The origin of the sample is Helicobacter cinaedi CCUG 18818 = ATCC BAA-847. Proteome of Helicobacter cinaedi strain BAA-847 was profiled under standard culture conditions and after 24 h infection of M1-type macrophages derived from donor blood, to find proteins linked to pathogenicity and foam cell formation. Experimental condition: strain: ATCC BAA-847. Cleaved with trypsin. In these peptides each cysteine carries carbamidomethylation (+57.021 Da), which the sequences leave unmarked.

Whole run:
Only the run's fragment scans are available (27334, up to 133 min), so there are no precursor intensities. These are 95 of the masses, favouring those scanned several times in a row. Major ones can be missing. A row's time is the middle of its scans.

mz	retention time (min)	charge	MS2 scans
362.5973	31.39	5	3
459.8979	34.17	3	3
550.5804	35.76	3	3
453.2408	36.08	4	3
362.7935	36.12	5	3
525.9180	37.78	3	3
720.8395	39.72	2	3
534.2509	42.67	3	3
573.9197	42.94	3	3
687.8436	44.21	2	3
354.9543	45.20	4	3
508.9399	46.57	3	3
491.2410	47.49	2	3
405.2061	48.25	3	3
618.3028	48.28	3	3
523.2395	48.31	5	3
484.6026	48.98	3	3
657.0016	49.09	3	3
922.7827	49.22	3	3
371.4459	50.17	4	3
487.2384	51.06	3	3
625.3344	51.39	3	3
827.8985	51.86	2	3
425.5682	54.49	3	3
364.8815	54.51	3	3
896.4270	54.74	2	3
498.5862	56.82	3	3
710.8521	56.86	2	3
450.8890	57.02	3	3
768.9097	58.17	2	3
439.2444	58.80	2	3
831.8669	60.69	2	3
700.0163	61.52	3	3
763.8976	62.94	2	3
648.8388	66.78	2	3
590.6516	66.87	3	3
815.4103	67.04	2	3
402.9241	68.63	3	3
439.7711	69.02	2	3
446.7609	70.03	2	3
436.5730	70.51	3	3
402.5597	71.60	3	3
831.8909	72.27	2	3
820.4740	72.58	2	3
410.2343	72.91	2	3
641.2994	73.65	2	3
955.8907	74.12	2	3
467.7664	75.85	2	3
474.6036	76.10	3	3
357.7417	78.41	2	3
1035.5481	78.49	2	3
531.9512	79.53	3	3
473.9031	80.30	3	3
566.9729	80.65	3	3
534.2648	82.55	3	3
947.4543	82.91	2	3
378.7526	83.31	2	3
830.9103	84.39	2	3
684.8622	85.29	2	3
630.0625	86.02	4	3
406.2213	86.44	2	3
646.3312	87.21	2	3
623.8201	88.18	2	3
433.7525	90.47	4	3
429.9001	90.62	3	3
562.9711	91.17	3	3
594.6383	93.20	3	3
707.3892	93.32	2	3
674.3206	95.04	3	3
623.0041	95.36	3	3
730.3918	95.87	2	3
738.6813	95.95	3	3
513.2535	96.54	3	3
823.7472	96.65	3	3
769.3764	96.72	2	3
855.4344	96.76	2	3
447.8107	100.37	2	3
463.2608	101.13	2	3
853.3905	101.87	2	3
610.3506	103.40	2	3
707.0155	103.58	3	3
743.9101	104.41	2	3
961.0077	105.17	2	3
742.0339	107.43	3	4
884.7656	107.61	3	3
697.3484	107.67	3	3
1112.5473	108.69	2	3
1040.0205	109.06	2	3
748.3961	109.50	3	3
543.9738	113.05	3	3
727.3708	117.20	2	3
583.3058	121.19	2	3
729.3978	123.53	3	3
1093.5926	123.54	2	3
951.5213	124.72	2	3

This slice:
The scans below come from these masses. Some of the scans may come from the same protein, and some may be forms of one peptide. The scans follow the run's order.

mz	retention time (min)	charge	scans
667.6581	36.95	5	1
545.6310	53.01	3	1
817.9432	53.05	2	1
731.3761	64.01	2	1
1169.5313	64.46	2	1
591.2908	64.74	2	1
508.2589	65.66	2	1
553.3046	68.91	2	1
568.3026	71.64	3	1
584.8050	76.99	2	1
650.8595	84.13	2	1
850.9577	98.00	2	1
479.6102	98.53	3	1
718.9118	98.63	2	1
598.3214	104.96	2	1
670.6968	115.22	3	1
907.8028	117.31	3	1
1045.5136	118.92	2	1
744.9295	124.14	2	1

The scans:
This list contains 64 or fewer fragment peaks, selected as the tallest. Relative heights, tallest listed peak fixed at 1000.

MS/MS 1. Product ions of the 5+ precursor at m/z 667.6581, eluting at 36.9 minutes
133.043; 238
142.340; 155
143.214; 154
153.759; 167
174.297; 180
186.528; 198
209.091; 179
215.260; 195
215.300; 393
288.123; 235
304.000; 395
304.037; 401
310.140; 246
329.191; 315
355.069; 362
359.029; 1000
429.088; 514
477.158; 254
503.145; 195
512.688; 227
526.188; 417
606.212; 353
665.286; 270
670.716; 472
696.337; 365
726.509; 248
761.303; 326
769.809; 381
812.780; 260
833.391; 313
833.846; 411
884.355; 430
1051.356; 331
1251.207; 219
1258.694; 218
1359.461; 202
Likeliest peptide: no confident match

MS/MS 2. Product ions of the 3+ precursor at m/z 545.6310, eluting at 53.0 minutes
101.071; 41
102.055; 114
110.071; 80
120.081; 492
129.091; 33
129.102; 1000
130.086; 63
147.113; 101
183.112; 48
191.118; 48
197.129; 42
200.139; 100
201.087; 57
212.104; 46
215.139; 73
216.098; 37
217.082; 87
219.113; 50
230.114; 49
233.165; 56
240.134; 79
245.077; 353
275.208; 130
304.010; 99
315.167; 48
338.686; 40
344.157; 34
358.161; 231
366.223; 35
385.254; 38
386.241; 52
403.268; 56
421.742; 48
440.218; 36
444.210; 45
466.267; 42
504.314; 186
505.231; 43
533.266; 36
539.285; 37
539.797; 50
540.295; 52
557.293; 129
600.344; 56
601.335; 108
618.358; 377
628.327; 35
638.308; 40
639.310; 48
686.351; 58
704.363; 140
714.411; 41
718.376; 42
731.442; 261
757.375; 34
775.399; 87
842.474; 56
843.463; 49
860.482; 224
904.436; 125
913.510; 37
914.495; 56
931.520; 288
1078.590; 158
Likeliest peptide: AKDELFAEINTQKK
Confidence: near certain, 99%
From: Flagellar assembly protein FliH (fliH, A0AAI8MKX2)
Interpreted peaks: imm(Q) at 101.07; imm(E) at 102.06; imm(F) at 120.08; y1-H2O at 129.10; y1-NH3 at 130.09; y1 at 147.11; b2-NH3 at 183.11; internal-FA-CO at 191.12; b2 at 200.14; internal-AE at 201.09; internal-TQ-H2O at 212.10; internal-NT at 216.10; internal-DE-CO at 217.08; internal-FA at 219.11; internal-TQ at 230.11; internal-DE at 245.08; y2 at 275.21; b3 at 315.17; internal-NTQ at 344.16; internal-DEL at 358.16; y6²⁺ at 366.22; y3-H2O at 385.25; y3-NH3 at 386.24; y3 at 403.27; y7-H2O²⁺ at 421.74; b4 at 444.21; y8²⁺ at 466.27; y4 at 504.31; internal-DELF at 505.23; b5-H2O at 539.29; y9²⁺ at 539.80; y9²⁺ M+1 at 540.30; b5 at 557.29; y5-H2O at 600.34; y5-NH3 at 601.34; y5 at 618.36; b6-H2O at 686.35; b6 at 704.36; y6-NH3 at 714.41; y12²⁺ at 718.38; y6 at 731.44; b7 at 775.40; y7-H2O at 842.47; y7-NH3 at 843.46; y7 at 860.48; b8 at 904.44; y8-H2O at 913.51; y8-NH3 at 914.50; y8 at 931.52; y9 at 1078.59

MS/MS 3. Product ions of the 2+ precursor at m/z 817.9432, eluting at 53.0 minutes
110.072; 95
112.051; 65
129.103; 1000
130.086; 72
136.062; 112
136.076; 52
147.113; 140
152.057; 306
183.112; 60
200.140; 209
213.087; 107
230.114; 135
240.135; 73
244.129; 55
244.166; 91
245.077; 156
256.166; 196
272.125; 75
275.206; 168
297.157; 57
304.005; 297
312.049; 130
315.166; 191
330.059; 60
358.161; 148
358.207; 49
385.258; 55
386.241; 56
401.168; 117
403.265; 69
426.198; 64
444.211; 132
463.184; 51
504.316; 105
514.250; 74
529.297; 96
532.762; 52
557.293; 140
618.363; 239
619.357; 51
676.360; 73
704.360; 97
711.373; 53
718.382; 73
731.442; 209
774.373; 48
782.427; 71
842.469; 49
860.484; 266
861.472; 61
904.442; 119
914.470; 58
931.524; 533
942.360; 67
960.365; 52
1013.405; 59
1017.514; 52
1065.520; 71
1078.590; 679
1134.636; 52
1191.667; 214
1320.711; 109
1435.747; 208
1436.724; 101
Same neutral mass as scan 2, in a different charge state and at about the same time. Recurring here: scan 2's y3, y4, y5, y6, y7, y8, y9 and y12²⁺.
Likeliest peptide: AKDELFAEINTQKK
Confidence: near certain, 99%
From: Flagellar assembly protein FliH (fliH, A0AAI8MKX2)
Interpreted peaks: y1-H2O at 129.10; y1-NH3 at 130.09; y1 at 147.11; b2-NH3 at 183.11; b2 at 200.14; internal-TQ at 230.11; internal-KD at 244.13; internal-DE at 245.08; y2 at 275.21; b3-H2O at 297.16; b3 at 315.17; internal-DEL at 358.16; internal-TQK at 358.21; y3-H2O at 385.26; y3-NH3 at 386.24; y3 at 403.27; b4-H2O at 426.20; b4 at 444.21; y4 at 504.32; a5 at 529.30; b5 at 557.29; y5 at 618.36; b6 at 704.36; y12²⁺ at 718.38; y6 at 731.44; y13²⁺ at 782.43; y7-H2O at 842.47; y7 at 860.48; b8 at 904.44; y8 at 931.52; b9 at 1017.51; y9 at 1078.59; y10 at 1191.67; y11 at 1320.71; y12 at 1435.75

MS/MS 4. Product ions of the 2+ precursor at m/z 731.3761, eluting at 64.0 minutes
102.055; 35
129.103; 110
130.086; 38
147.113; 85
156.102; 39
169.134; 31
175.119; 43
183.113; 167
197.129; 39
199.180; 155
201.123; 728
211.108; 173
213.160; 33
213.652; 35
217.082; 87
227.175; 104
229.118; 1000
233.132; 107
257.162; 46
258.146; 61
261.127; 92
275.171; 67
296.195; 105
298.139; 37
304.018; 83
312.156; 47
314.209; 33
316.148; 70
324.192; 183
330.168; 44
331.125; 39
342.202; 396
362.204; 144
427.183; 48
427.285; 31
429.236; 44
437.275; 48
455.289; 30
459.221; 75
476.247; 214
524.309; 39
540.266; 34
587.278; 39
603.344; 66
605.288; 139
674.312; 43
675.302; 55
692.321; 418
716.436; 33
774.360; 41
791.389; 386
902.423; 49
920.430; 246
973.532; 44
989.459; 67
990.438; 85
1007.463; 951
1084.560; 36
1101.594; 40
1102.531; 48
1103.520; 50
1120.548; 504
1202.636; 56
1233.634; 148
Likeliest peptide: EVILSEVSENSQK
Confidence: near certain, 99%
From: Flagellar assembly protein FliH (fliH, A0AAI8MKX2)
Interpreted peaks: a1 at 102.06; y1-H2O at 129.10; y1-NH3 at 130.09; y1 at 147.11; internal-IL-CO at 199.18; a2 at 201.12; b2-H2O at 211.11; internal-VI at 213.16; internal-SE at 217.08; internal-IL at 227.18; b2 at 229.12; y2-H2O at 257.16; y2-NH3 at 258.15; y2 at 275.17; internal-SEV-H2O at 298.14; internal-LSE-H2O at 312.16; a3 at 314.21; internal-SEV at 316.15; b3-H2O at 324.19; internal-LSE at 330.17; internal-SEN at 331.13; b3 at 342.20; y3 at 362.20; internal-LSEV at 429.24; b4-H2O at 437.28; b4 at 455.29; y4-NH3 at 459.22; y4 at 476.25; b5-H2O at 524.31; y5-H2O at 587.28; y5 at 605.29; y6-H2O at 674.31; y6 at 692.32; y7-NH3 at 774.36; y7 at 791.39; y8-H2O at 902.42; y8 at 920.43; y9-H2O at 989.46; y9-NH3 at 990.44; y9 at 1007.46; y10-H2O at 1102.53; y10-NH3 at 1103.52; y10 at 1120.55; y11 at 1233.63

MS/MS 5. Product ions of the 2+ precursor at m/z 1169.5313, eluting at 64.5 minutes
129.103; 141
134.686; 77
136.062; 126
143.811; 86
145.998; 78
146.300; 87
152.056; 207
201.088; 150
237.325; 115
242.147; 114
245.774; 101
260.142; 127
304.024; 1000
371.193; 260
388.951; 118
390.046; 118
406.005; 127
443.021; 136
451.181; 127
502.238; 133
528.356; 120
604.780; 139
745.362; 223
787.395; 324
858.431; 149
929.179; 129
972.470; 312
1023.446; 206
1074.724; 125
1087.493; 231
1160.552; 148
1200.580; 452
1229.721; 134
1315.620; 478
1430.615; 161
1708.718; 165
Likeliest peptide: unassigned

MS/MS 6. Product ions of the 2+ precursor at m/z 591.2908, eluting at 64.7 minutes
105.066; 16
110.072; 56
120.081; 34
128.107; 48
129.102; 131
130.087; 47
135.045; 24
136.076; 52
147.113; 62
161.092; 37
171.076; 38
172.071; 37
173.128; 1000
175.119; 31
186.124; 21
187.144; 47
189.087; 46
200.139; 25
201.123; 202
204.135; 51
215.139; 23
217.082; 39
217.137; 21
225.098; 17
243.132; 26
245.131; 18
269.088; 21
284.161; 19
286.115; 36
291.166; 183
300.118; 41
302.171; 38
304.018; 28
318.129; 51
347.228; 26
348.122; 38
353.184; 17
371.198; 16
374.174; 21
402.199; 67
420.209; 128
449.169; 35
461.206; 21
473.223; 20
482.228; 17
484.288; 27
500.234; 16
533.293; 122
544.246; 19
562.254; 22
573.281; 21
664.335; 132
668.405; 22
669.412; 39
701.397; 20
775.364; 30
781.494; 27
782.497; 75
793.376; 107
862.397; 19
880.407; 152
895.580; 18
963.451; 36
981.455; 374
Likeliest peptide: SITSEMLESGK
Confidence: near certain, 99%
From: Flagellar assembly protein FliH (fliH, A0AAI8MKX2)
Interpreted peaks: y1-H2O at 129.10; y1-NH3 at 130.09; y1 at 147.11; internal-TS-CO at 161.09; internal-TS-H2O at 171.08; a2 at 173.13; y2-H2O at 186.12; internal-IT-CO at 187.14; internal-TS at 189.09; b2 at 201.12; y2 at 204.14; internal-IT at 215.14; internal-SE at 217.08; internal-ML-CO at 217.14; internal-LE at 243.13; internal-ML at 245.13; b3-H2O at 284.16; y3 at 291.17; internal-TSE-H2O at 300.12; b3 at 302.17; internal-TSE at 318.13; internal-SEM at 348.12; internal-EML at 374.17; y4-H2O at 402.20; y4 at 420.21; internal-TSEM at 449.17; internal-SEML at 461.21; y9-H2O²⁺ at 482.23; b5-H2O at 500.23; y5 at 533.29; y6 at 664.34; y7-H2O at 775.36; y7 at 793.38; y8-H2O at 862.40; y8 at 880.41; y9-H2O at 963.45; y9 at 981.46
Looks chimeric with: GNNLLALHSLK, charge 2, m/z 590.35; its peaks: b2 at 172.07; b3 at 286.12; y3 at 347.23; y4 at 484.29; y6 at 668.41; y7 at 781.49

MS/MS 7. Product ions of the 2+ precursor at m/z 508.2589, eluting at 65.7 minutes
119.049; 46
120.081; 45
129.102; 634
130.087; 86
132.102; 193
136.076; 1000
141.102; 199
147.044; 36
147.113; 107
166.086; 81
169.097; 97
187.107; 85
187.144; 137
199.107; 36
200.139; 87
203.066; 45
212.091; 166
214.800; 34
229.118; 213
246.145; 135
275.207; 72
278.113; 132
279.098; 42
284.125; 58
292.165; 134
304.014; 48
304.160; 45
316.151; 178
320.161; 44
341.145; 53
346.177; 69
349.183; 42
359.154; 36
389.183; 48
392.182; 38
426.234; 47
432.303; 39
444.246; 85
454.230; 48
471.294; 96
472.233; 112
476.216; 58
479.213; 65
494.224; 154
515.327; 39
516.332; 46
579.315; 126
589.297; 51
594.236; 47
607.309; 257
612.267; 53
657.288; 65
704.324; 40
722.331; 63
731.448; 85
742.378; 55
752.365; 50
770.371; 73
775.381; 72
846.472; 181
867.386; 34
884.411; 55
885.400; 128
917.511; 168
Likeliest peptide: YKSDIYNI
Confidence: near certain, 99%
From: NAD dependent epimerase/dehydratase family protein (HCBAA847_0844, A0AAI8QGL4)
Interpreted peaks: y1 at 132.10; imm(Y) at 136.08; y2-NH3 at 229.12; y2 at 246.15; b2 at 292.17; b5²⁺ at 304.16; internal-SDI at 316.15; y3-NH3 at 392.18; internal-KSDI at 444.25; b4-H2O at 476.22; internal-SDIY at 479.21; b4 at 494.22; a5 at 579.32; b5-H2O at 589.30; b5 at 607.31; a6 at 742.38; b6-H2O at 752.37; b6 at 770.37; b7-NH3 at 867.39; b7 at 884.41

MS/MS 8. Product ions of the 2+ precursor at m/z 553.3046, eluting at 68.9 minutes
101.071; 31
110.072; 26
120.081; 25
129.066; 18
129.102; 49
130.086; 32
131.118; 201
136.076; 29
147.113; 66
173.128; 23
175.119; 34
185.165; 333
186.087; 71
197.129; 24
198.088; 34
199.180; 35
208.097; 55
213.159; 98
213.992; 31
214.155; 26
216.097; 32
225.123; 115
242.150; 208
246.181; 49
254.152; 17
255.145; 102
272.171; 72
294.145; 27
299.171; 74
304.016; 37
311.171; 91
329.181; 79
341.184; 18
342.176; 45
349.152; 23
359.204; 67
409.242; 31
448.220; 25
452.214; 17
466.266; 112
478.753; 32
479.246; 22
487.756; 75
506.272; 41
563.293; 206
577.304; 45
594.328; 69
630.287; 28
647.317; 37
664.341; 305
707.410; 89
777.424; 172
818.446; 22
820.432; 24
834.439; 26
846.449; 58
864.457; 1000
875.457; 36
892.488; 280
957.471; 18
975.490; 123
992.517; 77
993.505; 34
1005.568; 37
Likeliest peptide: IQSLTGFSPR
Confidence: near certain, 99%
From: NAD dependent epimerase/dehydratase family protein (HCBAA847_0844, A0AAI8QGL4)
Interpreted peaks: imm(Q) at 101.07; imm(F) at 120.08; y1 at 175.12; internal-QS-H2O at 198.09; a2 at 214.16; internal-QS at 216.10; b2-NH3 at 225.12; b2 at 242.15; y2-NH3 at 255.15; y2 at 272.17; b3-H2O at 311.17; b3 at 329.18; y3-NH3 at 342.18; y3 at 359.20; y9-H2O²⁺ at 487.76; y4 at 506.27; y5 at 563.29; y6-NH3 at 647.32; y6 at 664.34; y7 at 777.42; b8 at 834.44; y8-H2O at 846.45; y8 at 864.46; y9-NH3 at 975.49; y9 at 992.52

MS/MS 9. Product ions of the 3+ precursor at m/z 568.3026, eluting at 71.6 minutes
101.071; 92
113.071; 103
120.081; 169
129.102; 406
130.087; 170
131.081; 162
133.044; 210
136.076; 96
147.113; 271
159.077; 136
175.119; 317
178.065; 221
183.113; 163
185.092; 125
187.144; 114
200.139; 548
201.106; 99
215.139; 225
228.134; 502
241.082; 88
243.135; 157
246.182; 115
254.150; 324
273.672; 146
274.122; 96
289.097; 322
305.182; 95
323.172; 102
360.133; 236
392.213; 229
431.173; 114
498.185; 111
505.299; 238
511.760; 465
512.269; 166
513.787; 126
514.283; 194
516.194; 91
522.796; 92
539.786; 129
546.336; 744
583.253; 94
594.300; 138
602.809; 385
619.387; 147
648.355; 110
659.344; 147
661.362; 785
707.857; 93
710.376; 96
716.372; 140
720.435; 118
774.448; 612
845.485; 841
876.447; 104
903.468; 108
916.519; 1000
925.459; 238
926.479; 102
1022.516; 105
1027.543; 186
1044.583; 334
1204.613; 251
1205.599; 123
Likeliest peptide: GTLNICQAALDSGVKR
Confidence: near certain, 99%
From: NAD dependent epimerase/dehydratase family protein (HCBAA847_0844, A0AAI8QGL4)
Interpreted peaks: imm(Q) at 101.07; a2 at 131.08; imm(C(cam)) at 133.04; b2 at 159.08; y1 at 175.12; internal-TL-CO at 187.14; internal-LN-CO at 200.14; internal-TL at 215.14; internal-LN at 228.13; b3-H2O at 254.15; y5²⁺ at 273.67; internal-IC at 274.12; internal-CQ at 289.10; internal-CQA at 360.13; internal-CQAA at 431.17; y10-H2O²⁺ at 513.79; y10-NH3²⁺ at 514.28; y10²⁺ at 522.80; y5 at 546.34; y11-NH3²⁺ at 594.30; y11²⁺ at 602.81; y6 at 661.36; y13-NH3²⁺ at 707.86; y13²⁺ at 716.37; y7 at 774.45; y8 at 845.49; y9 at 916.52; y10 at 1044.58; y11 at 1204.61

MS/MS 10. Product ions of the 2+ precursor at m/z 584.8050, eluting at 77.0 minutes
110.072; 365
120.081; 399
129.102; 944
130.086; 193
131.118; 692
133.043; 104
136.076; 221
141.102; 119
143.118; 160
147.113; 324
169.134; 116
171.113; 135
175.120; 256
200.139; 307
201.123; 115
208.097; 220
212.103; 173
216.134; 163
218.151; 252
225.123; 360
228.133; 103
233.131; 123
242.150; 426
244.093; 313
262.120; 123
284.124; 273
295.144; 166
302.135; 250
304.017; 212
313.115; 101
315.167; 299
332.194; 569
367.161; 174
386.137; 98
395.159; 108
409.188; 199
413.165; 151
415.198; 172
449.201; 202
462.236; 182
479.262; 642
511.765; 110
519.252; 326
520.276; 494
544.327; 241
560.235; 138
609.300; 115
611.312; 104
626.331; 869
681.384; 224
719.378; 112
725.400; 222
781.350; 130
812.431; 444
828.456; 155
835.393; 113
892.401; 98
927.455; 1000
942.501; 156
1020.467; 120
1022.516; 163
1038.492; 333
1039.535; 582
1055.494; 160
Likeliest peptide: IQDSVFFNAK
Confidence: near certain, 99%
From: NAD dependent epimerase/dehydratase family protein (HCBAA847_0844, A0AAI8QGL4)
Interpreted peaks: imm(F) at 120.08; y1-H2O at 129.10; y1-NH3 at 130.09; y1 at 147.11; y2-H2O at 200.14; y2-NH3 at 201.12; y2 at 218.15; b2-NH3 at 225.12; b2 at 242.15; internal-QD at 244.09; internal-FN at 262.12; internal-DSV-H2O at 284.12; internal-FF at 295.14; internal-DSV at 302.14; y3-NH3 at 315.17; y3 at 332.19; internal-FFN at 409.19; internal-DSVF at 449.20; y4-NH3 at 462.24; y4 at 479.26; y9-H2O²⁺ at 519.25; y5-NH3 at 609.30; y5 at 626.33; y6 at 725.40; y7 at 812.43; y8 at 927.46; y9-NH3 at 1038.49

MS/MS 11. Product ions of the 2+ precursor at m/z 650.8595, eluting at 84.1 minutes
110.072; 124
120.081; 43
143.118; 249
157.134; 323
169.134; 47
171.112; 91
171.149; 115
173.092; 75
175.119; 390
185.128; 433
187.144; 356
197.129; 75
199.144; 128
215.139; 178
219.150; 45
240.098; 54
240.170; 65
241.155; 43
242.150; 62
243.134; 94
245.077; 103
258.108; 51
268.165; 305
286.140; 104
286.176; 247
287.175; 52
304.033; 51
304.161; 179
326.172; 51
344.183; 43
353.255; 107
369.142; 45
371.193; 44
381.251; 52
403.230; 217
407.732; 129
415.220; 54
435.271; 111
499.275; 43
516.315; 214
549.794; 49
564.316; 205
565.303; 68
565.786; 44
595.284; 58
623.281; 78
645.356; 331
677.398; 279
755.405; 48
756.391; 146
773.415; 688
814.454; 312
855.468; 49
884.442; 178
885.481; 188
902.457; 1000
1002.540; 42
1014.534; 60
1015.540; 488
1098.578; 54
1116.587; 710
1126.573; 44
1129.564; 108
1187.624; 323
Likeliest peptide: IATLEQELVER
Confidence: near certain, 99%
From: Flagellar assembly protein FliH (fliH, A0AAI8MKX2)
Interpreted peaks: a2 at 157.13; internal-AT at 173.09; y1 at 175.12; b2 at 185.13; internal-TL-CO at 187.14; internal-TL-H2O at 197.13; internal-TL at 215.14; internal-EQ-H2O at 240.10; internal-LE at 243.13; internal-EQ at 258.11; b3-H2O at 268.17; b3 at 286.18; y2 at 304.16; internal-TLE-H2O at 326.17; internal-TLE at 344.18; internal-LEQ at 371.19; b4-H2O at 381.25; y3 at 403.23; internal-ATLE at 415.22; y4 at 516.32; y9-H2O²⁺ at 549.79; y5 at 645.36; y6-H2O at 755.41; y6-NH3 at 756.39; y6 at 773.42; y7-H2O at 884.44; y7 at 902.46; y8 at 1015.54; y9-H2O at 1098.58; y9 at 1116.59; y10 at 1187.62

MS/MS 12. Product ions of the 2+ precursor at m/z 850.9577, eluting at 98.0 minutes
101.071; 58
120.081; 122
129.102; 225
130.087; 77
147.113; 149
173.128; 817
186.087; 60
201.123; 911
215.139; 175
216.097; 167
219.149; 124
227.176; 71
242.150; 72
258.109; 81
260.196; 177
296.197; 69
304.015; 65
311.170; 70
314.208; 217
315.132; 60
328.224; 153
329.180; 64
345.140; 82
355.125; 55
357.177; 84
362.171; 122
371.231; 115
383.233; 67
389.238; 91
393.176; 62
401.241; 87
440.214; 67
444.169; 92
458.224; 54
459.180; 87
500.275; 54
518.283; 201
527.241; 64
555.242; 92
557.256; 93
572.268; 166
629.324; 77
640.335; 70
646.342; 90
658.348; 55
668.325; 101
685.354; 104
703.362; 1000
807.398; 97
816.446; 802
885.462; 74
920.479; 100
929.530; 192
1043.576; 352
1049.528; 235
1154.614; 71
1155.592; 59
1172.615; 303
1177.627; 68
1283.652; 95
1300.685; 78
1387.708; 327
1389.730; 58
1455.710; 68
Likeliest peptide: SLLSQENIIGQEELK
Confidence: near certain, 99%
From: Flagellar assembly protein FliH (fliH, A0AAI8MKX2)
Interpreted peaks: imm(Q) at 101.07; y1-H2O at 129.10; y1-NH3 at 130.09; y1 at 147.11; a2 at 173.13; internal-GQ at 186.09; b2 at 201.12; internal-SQ at 216.10; internal-LL at 227.18; internal-QE at 258.11; y2 at 260.20; b3-H2O at 296.20; internal-LSQ-H2O at 311.17; b3 at 314.21; internal-GQE at 315.13; internal-LSQ at 329.18; internal-SQE at 345.14; internal-ENI at 357.18; y3-H2O at 371.23; b4-H2O at 383.23; y3 at 389.24; b4 at 401.24; internal-GQEE at 444.17; internal-LSQE at 458.22; internal-SQEN at 459.18; y4-H2O at 500.28; y4 at 518.28; b6-H2O at 640.34; y5 at 646.34; b6 at 658.35; y6-H2O at 685.35; y6 at 703.36; y7 at 816.45; b8 at 885.46; y8 at 929.53; y9 at 1043.58; y10-H2O at 1154.61; y10-NH3 at 1155.59; y10 at 1172.62; y11-NH3 at 1283.65; y11 at 1300.69; y12 at 1387.71

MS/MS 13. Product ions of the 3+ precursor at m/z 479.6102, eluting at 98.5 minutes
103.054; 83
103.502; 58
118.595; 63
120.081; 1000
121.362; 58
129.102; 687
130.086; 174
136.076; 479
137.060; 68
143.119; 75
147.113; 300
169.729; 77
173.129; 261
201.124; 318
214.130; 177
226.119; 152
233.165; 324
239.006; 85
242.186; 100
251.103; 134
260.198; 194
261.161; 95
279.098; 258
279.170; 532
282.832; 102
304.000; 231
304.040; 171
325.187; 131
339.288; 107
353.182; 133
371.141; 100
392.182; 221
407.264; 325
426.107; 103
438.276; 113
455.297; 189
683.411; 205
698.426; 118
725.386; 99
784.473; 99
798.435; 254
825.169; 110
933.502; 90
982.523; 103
Likeliest peptide: IKVNPSDYLFLK
Confidence: near certain, 99%
From: Flagellar assembly protein FliH (fliH, A0AAI8MKX2)
Interpreted peaks: imm(F) at 120.08; y1-H2O at 129.10; y1-NH3 at 130.09; imm(Y) at 136.08; y1 at 147.11; b2 at 242.19; y2 at 260.20; internal-DYL at 392.18; y3 at 407.26; b4 at 455.30; y5 at 683.41; y6 at 798.44; y8 at 982.52

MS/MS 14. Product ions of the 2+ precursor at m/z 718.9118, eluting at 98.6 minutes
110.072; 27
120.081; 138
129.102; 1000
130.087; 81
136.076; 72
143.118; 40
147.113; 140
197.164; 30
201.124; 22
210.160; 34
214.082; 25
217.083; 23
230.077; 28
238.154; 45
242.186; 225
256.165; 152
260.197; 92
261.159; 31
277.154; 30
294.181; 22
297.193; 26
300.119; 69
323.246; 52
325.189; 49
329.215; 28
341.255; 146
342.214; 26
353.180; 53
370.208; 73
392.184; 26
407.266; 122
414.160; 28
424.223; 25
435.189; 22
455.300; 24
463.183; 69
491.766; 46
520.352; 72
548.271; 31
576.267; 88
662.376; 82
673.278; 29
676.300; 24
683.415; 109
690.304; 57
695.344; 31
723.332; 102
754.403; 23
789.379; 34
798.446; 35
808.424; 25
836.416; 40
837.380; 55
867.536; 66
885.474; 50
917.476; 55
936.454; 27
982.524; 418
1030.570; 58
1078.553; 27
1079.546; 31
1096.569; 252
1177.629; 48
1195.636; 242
The same neutral mass as scan 13, at another charge and at about the same time. The peaks in common include that scan's b2, b4, y1, y2, y3, y5, y6 and y8.
Likeliest peptide: IKVNPSDYLFLK
Confidence: near certain, 99%
From: Flagellar assembly protein FliH (fliH, A0AAI8MKX2)
Interpreted peaks: imm(F) at 120.08; y1-H2O at 129.10; y1-NH3 at 130.09; imm(Y) at 136.08; y1 at 147.11; b2 at 242.19; y2 at 260.20; internal-LF at 261.16; internal-YL at 277.15; internal-PSD at 300.12; b3-H2O at 323.25; b3 at 341.26; internal-KVN at 342.21; internal-DYL at 392.18; y3 at 407.27; internal-NPSD at 414.16; internal-YLF at 424.22; b4 at 455.30; internal-PSDY at 463.18; y8²⁺ at 491.77; y4 at 520.35; internal-PSDYL at 576.27; y11²⁺ at 662.38; y5 at 683.42; internal-PSDYLF at 723.33; b7 at 754.40; y6 at 798.45; y7 at 885.47; b8 at 917.48; y8 at 982.52; b9 at 1030.57; y9-H2O at 1078.55; y9-NH3 at 1079.55; y9 at 1096.57; b10 at 1177.63; y10 at 1195.64

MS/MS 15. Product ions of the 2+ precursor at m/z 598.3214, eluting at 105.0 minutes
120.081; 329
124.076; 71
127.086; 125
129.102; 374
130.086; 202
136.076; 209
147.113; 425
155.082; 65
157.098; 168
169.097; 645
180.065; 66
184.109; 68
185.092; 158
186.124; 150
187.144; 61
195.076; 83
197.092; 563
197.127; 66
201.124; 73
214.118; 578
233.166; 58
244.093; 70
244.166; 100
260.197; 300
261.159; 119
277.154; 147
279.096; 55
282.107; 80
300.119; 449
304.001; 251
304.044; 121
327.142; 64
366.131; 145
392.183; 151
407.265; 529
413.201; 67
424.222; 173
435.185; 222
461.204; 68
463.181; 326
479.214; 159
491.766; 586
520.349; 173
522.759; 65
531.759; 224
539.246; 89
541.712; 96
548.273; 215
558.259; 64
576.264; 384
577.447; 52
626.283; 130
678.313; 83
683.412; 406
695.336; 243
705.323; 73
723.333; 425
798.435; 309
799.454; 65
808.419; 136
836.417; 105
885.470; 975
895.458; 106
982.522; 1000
Against scan 13, this peptide measures about 241.18 Da lighter. The peaks in common include scan 13's y1, y2, y3, y5, y6 and y8. Shifted by that mass: that scan's b4 to 214.12 (b2 here).
Likeliest peptide: VNPSDYLFLK
Confidence: near certain, 99%
From: Flagellar assembly protein FliH (fliH, A0AAI8MKX2)
Interpreted peaks: imm(F) at 120.08; y1-H2O at 129.10; y1-NH3 at 130.09; imm(Y) at 136.08; y1 at 147.11; internal-PS-CO at 157.10; internal-PS at 185.09; a2 at 186.12; b2-NH3 at 197.09; b2 at 214.12; internal-LF-CO at 233.17; y2 at 260.20; internal-LF at 261.16; internal-YL at 277.15; internal-DY at 279.10; internal-PSD-H2O at 282.11; internal-PSD at 300.12; internal-SDY at 366.13; internal-DYL at 392.18; y3 at 407.27; internal-YLF at 424.22; internal-PSDY at 463.18; internal-SDYL at 479.21; y8²⁺ at 491.77; y4 at 520.35; internal-DYLF at 539.25; internal-PSDYL at 576.26; y5 at 683.41; internal-PSDYLF at 723.33; y6 at 798.44; y7 at 885.47; y8 at 982.52

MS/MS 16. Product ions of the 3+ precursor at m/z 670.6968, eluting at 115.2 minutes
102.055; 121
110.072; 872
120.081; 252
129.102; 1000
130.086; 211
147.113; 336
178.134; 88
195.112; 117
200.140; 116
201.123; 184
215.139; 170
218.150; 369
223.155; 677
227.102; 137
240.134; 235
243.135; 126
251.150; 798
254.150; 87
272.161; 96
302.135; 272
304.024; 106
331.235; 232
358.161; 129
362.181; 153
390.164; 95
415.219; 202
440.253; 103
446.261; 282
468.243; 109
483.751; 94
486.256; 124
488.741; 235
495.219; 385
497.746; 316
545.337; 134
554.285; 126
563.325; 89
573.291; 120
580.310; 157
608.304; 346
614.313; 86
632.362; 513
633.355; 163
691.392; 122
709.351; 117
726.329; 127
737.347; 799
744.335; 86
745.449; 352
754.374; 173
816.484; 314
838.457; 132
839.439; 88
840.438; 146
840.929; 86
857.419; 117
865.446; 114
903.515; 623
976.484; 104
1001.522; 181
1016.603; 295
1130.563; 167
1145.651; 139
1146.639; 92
Likeliest peptide: HLEDLEKELSAISVDIAK
Confidence: near certain, 99%
From: Flagellar assembly protein FliH (fliH, A0AAI8MKX2)
Interpreted peaks: imm(E) at 102.06; imm(H) at 110.07; y1-H2O at 129.10; y1-NH3 at 130.09; y1 at 147.11; y2-H2O at 200.14; y2-NH3 at 201.12; internal-LE-CO at 215.14; y2 at 218.15; a2 at 223.16; internal-LE at 243.14; b2 at 251.15; internal-LSA-H2O at 254.15; internal-LSA at 272.16; internal-SVD at 302.14; y3 at 331.24; internal-LED at 358.16; b3-H2O at 362.18; internal-ISVD at 415.22; y4 at 446.26; internal-DLEK at 486.26; b8-H2O²⁺ at 488.74; b4 at 495.22; b8²⁺ at 497.75; y5 at 545.34; b9²⁺ at 554.29; a5 at 580.31; b5 at 608.30; y6 at 632.36; a6 at 709.35; b6 at 737.35; y7 at 745.45; y8 at 816.48; b15²⁺ at 840.44; b7 at 865.45; y9 at 903.52; b8-H2O at 976.48; y10 at 1016.60; y11 at 1145.65
Looks chimeric with: IPEYFQFLAGR, charge 2, m/z 670.85; its peaks: y6 at 691.39; y7 at 838.46; y8 at 1001.52; y9 at 1130.56

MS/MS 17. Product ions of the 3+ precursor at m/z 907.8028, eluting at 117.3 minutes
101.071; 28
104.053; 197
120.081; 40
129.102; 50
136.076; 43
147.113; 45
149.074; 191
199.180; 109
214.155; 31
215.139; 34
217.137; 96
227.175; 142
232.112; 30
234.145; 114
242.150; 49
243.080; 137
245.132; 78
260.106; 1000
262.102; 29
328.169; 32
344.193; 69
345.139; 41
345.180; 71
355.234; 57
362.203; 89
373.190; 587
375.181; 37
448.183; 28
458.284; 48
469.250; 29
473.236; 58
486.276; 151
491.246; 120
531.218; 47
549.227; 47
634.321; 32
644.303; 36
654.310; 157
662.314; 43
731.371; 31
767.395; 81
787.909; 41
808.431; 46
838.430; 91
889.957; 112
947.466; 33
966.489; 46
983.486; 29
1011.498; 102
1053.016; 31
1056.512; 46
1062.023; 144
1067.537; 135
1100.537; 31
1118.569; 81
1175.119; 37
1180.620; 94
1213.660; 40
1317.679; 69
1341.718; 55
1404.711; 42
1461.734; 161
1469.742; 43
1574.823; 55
Likeliest peptide: MQILITGADGFIGSHLTQALYEQSK
Confidence: near certain, 99%
From: NAD dependent epimerase/dehydratase family protein (HCBAA847_0844, A0AAI8QGL4)
Interpreted peaks: imm(Q) at 101.07; imm(M) at 104.05; imm(F) at 120.08; y1-H2O at 129.10; imm(Y) at 136.08; y1 at 147.11; internal-IL-CO at 199.18; internal-QI-CO at 214.16; internal-IT at 215.14; internal-IL at 227.18; a2 at 232.11; y2 at 234.15; internal-QI at 242.15; b2-NH3 at 243.08; b2 at 260.11; y3-H2O at 344.19; internal-EQS at 345.14; y3-NH3 at 345.18; internal-QIL at 355.23; y3 at 362.20; b3 at 373.19; b4-NH3 at 469.25; y4-H2O at 473.24; b4 at 486.28; y4 at 491.25; y5 at 654.31; y13²⁺ at 731.37; y6 at 767.40; y14²⁺ at 787.91; y7 at 838.43; y16²⁺ at 889.96; y17²⁺ at 947.47; y8 at 966.49; b10-NH3 at 983.49; y19²⁺ at 1011.50; y20-H2O²⁺ at 1053.02; y20²⁺ at 1062.02; y9 at 1067.54; y21²⁺ at 1118.57; y10 at 1180.62; b13 at 1317.68; b14 at 1404.71; y13 at 1461.73; y14 at 1574.82

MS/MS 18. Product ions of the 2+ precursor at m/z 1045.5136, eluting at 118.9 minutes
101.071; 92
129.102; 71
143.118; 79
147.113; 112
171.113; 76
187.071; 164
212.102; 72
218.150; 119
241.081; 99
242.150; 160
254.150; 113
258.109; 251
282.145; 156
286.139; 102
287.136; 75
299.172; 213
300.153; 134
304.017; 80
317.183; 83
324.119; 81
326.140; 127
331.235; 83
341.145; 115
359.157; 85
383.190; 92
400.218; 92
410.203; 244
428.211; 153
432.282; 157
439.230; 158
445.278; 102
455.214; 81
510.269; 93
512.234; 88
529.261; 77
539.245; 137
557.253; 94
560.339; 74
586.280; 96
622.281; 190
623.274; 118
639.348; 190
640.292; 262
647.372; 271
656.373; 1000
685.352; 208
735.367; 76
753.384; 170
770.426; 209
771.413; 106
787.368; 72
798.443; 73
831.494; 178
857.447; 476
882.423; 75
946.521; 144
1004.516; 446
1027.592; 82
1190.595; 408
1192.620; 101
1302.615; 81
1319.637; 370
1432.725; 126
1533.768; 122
Likeliest peptide: EGLQETIEWFSNPNNLAK
Confidence: near certain, 99%
From: NAD dependent epimerase/dehydratase family protein (HCBAA847_0844, A0AAI8QGL4)
Interpreted peaks: imm(Q) at 101.07; y1-H2O at 129.10; internal-GL-CO at 143.12; y1 at 147.11; internal-GL at 171.11; b2 at 187.07; internal-NP at 212.10; y2 at 218.15; internal-LQ at 242.15; internal-QE at 258.11; b3-H2O at 282.15; internal-GLQ at 299.17; b3 at 300.15; y3 at 331.24; internal-QET-H2O at 341.15; internal-QET at 359.16; a4 at 400.22; b4-H2O at 410.20; b4 at 428.21; internal-PNNL at 439.23; y4 at 445.28; internal-PNNLA at 510.27; a5 at 529.26; b5-H2O at 539.25; b5 at 557.25; y6-NH3 at 639.35; b6-H2O at 640.29; y6 at 656.37; b7-H2O at 753.38; y8 at 857.45; b8-H2O at 882.42; y9 at 1004.52; y10 at 1190.60; y11 at 1319.64; y12 at 1432.73; y13 at 1533.77

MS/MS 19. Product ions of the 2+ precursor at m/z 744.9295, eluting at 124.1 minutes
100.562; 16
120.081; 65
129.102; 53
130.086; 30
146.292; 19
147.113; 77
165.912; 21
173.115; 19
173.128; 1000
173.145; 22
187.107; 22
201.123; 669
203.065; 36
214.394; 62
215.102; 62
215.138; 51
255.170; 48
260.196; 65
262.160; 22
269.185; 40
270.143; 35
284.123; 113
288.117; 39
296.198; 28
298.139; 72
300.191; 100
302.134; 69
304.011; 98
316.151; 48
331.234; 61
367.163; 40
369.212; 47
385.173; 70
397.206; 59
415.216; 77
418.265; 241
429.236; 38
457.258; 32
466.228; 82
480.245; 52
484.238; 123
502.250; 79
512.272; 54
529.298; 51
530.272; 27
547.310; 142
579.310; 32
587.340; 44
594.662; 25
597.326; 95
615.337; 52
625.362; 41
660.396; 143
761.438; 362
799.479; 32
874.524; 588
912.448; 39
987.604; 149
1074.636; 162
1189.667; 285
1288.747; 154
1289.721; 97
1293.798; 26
Likeliest peptide: SLVDSIITLESALK
Confidence: near certain, 99%
From: Flagellar assembly protein FliH (fliH, A0AAI8MKX2)
Interpreted peaks: y1-H2O at 129.10; y1-NH3 at 130.09; y1 at 147.11; a2 at 173.13; internal-VD-CO at 187.11; b2 at 201.12; internal-DS at 203.07; internal-VD at 215.10; internal-IT at 215.14; y2 at 260.20; internal-VDS-H2O at 284.12; internal-ESA at 288.12; internal-DSI-H2O at 298.14; b3 at 300.19; internal-VDS at 302.13; internal-DSI at 316.15; y3 at 331.23; b4-H2O at 397.21; b4 at 415.22; y4 at 418.27; internal-DSII at 429.24; b5-H2O at 484.24; b5 at 502.25; y5-H2O at 529.30; y5 at 547.31; a6 at 587.34; b6-H2O at 597.33; b6 at 615.34; y6 at 660.40; y7 at 761.44; y8 at 874.52; y9 at 987.60; y10 at 1074.64; y11 at 1189.67; y12 at 1288.75

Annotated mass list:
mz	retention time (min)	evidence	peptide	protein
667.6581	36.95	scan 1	no label	-
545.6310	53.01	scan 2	AKDELFAEINTQKK	fliH
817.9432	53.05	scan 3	AKDELFAEINTQKK	fliH
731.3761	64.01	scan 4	EVILSEVSENSQK	fliH
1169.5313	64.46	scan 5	no label	-
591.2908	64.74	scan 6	SITSEMLESGK	fliH
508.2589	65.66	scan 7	YKSDIYNI	NAD dependent epimerase/dehydratase family protein (A0AAI8QGL4)
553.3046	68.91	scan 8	IQSLTGFSPR	NAD dependent epimerase/dehydratase family protein (A0AAI8QGL4)
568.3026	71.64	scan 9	GTLNICQAALDSGVKR	NAD dependent epimerase/dehydratase family protein (A0AAI8QGL4)
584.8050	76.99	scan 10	IQDSVFFNAK	NAD dependent epimerase/dehydratase family protein (A0AAI8QGL4)
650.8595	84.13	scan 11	IATLEQELVER	fliH
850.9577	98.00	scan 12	SLLSQENIIGQEELK	fliH
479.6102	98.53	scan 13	IKVNPSDYLFLK	fliH
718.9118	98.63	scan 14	IKVNPSDYLFLK	fliH
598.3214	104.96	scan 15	VNPSDYLFLK	fliH
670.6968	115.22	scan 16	HLEDLEKELSAISVDIAK	fliH
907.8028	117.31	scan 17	MQILITGADGFIGSHLTQALYEQSK	NAD dependent epimerase/dehydratase family protein (A0AAI8QGL4)
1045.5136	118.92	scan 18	EGLQETIEWFSNPNNLAK	NAD dependent epimerase/dehydratase family protein (A0AAI8QGL4)
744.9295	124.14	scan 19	SLVDSIITLESALK	fliH

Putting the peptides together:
- Scans 2, 3, 4, 6, 11, 12, 13, 14, 15, 16 and 19: 9 peptides of Flagellar assembly protein FliH (fliH, A0AAI8MKX2). These scans cover residues 2-16, 27-37, 78-88, 137-164, 169-199 and 220-231 of its 283 residues.
- Scans 7, 8, 9, 10, 17 and 18: 6 peptides of NAD dependent epimerase/dehydratase family protein (HCBAA847_0844, A0AAI8QGL4). These scans cover residues 1-35, 109-124, 295-304 and 309-334 of its 334 residues.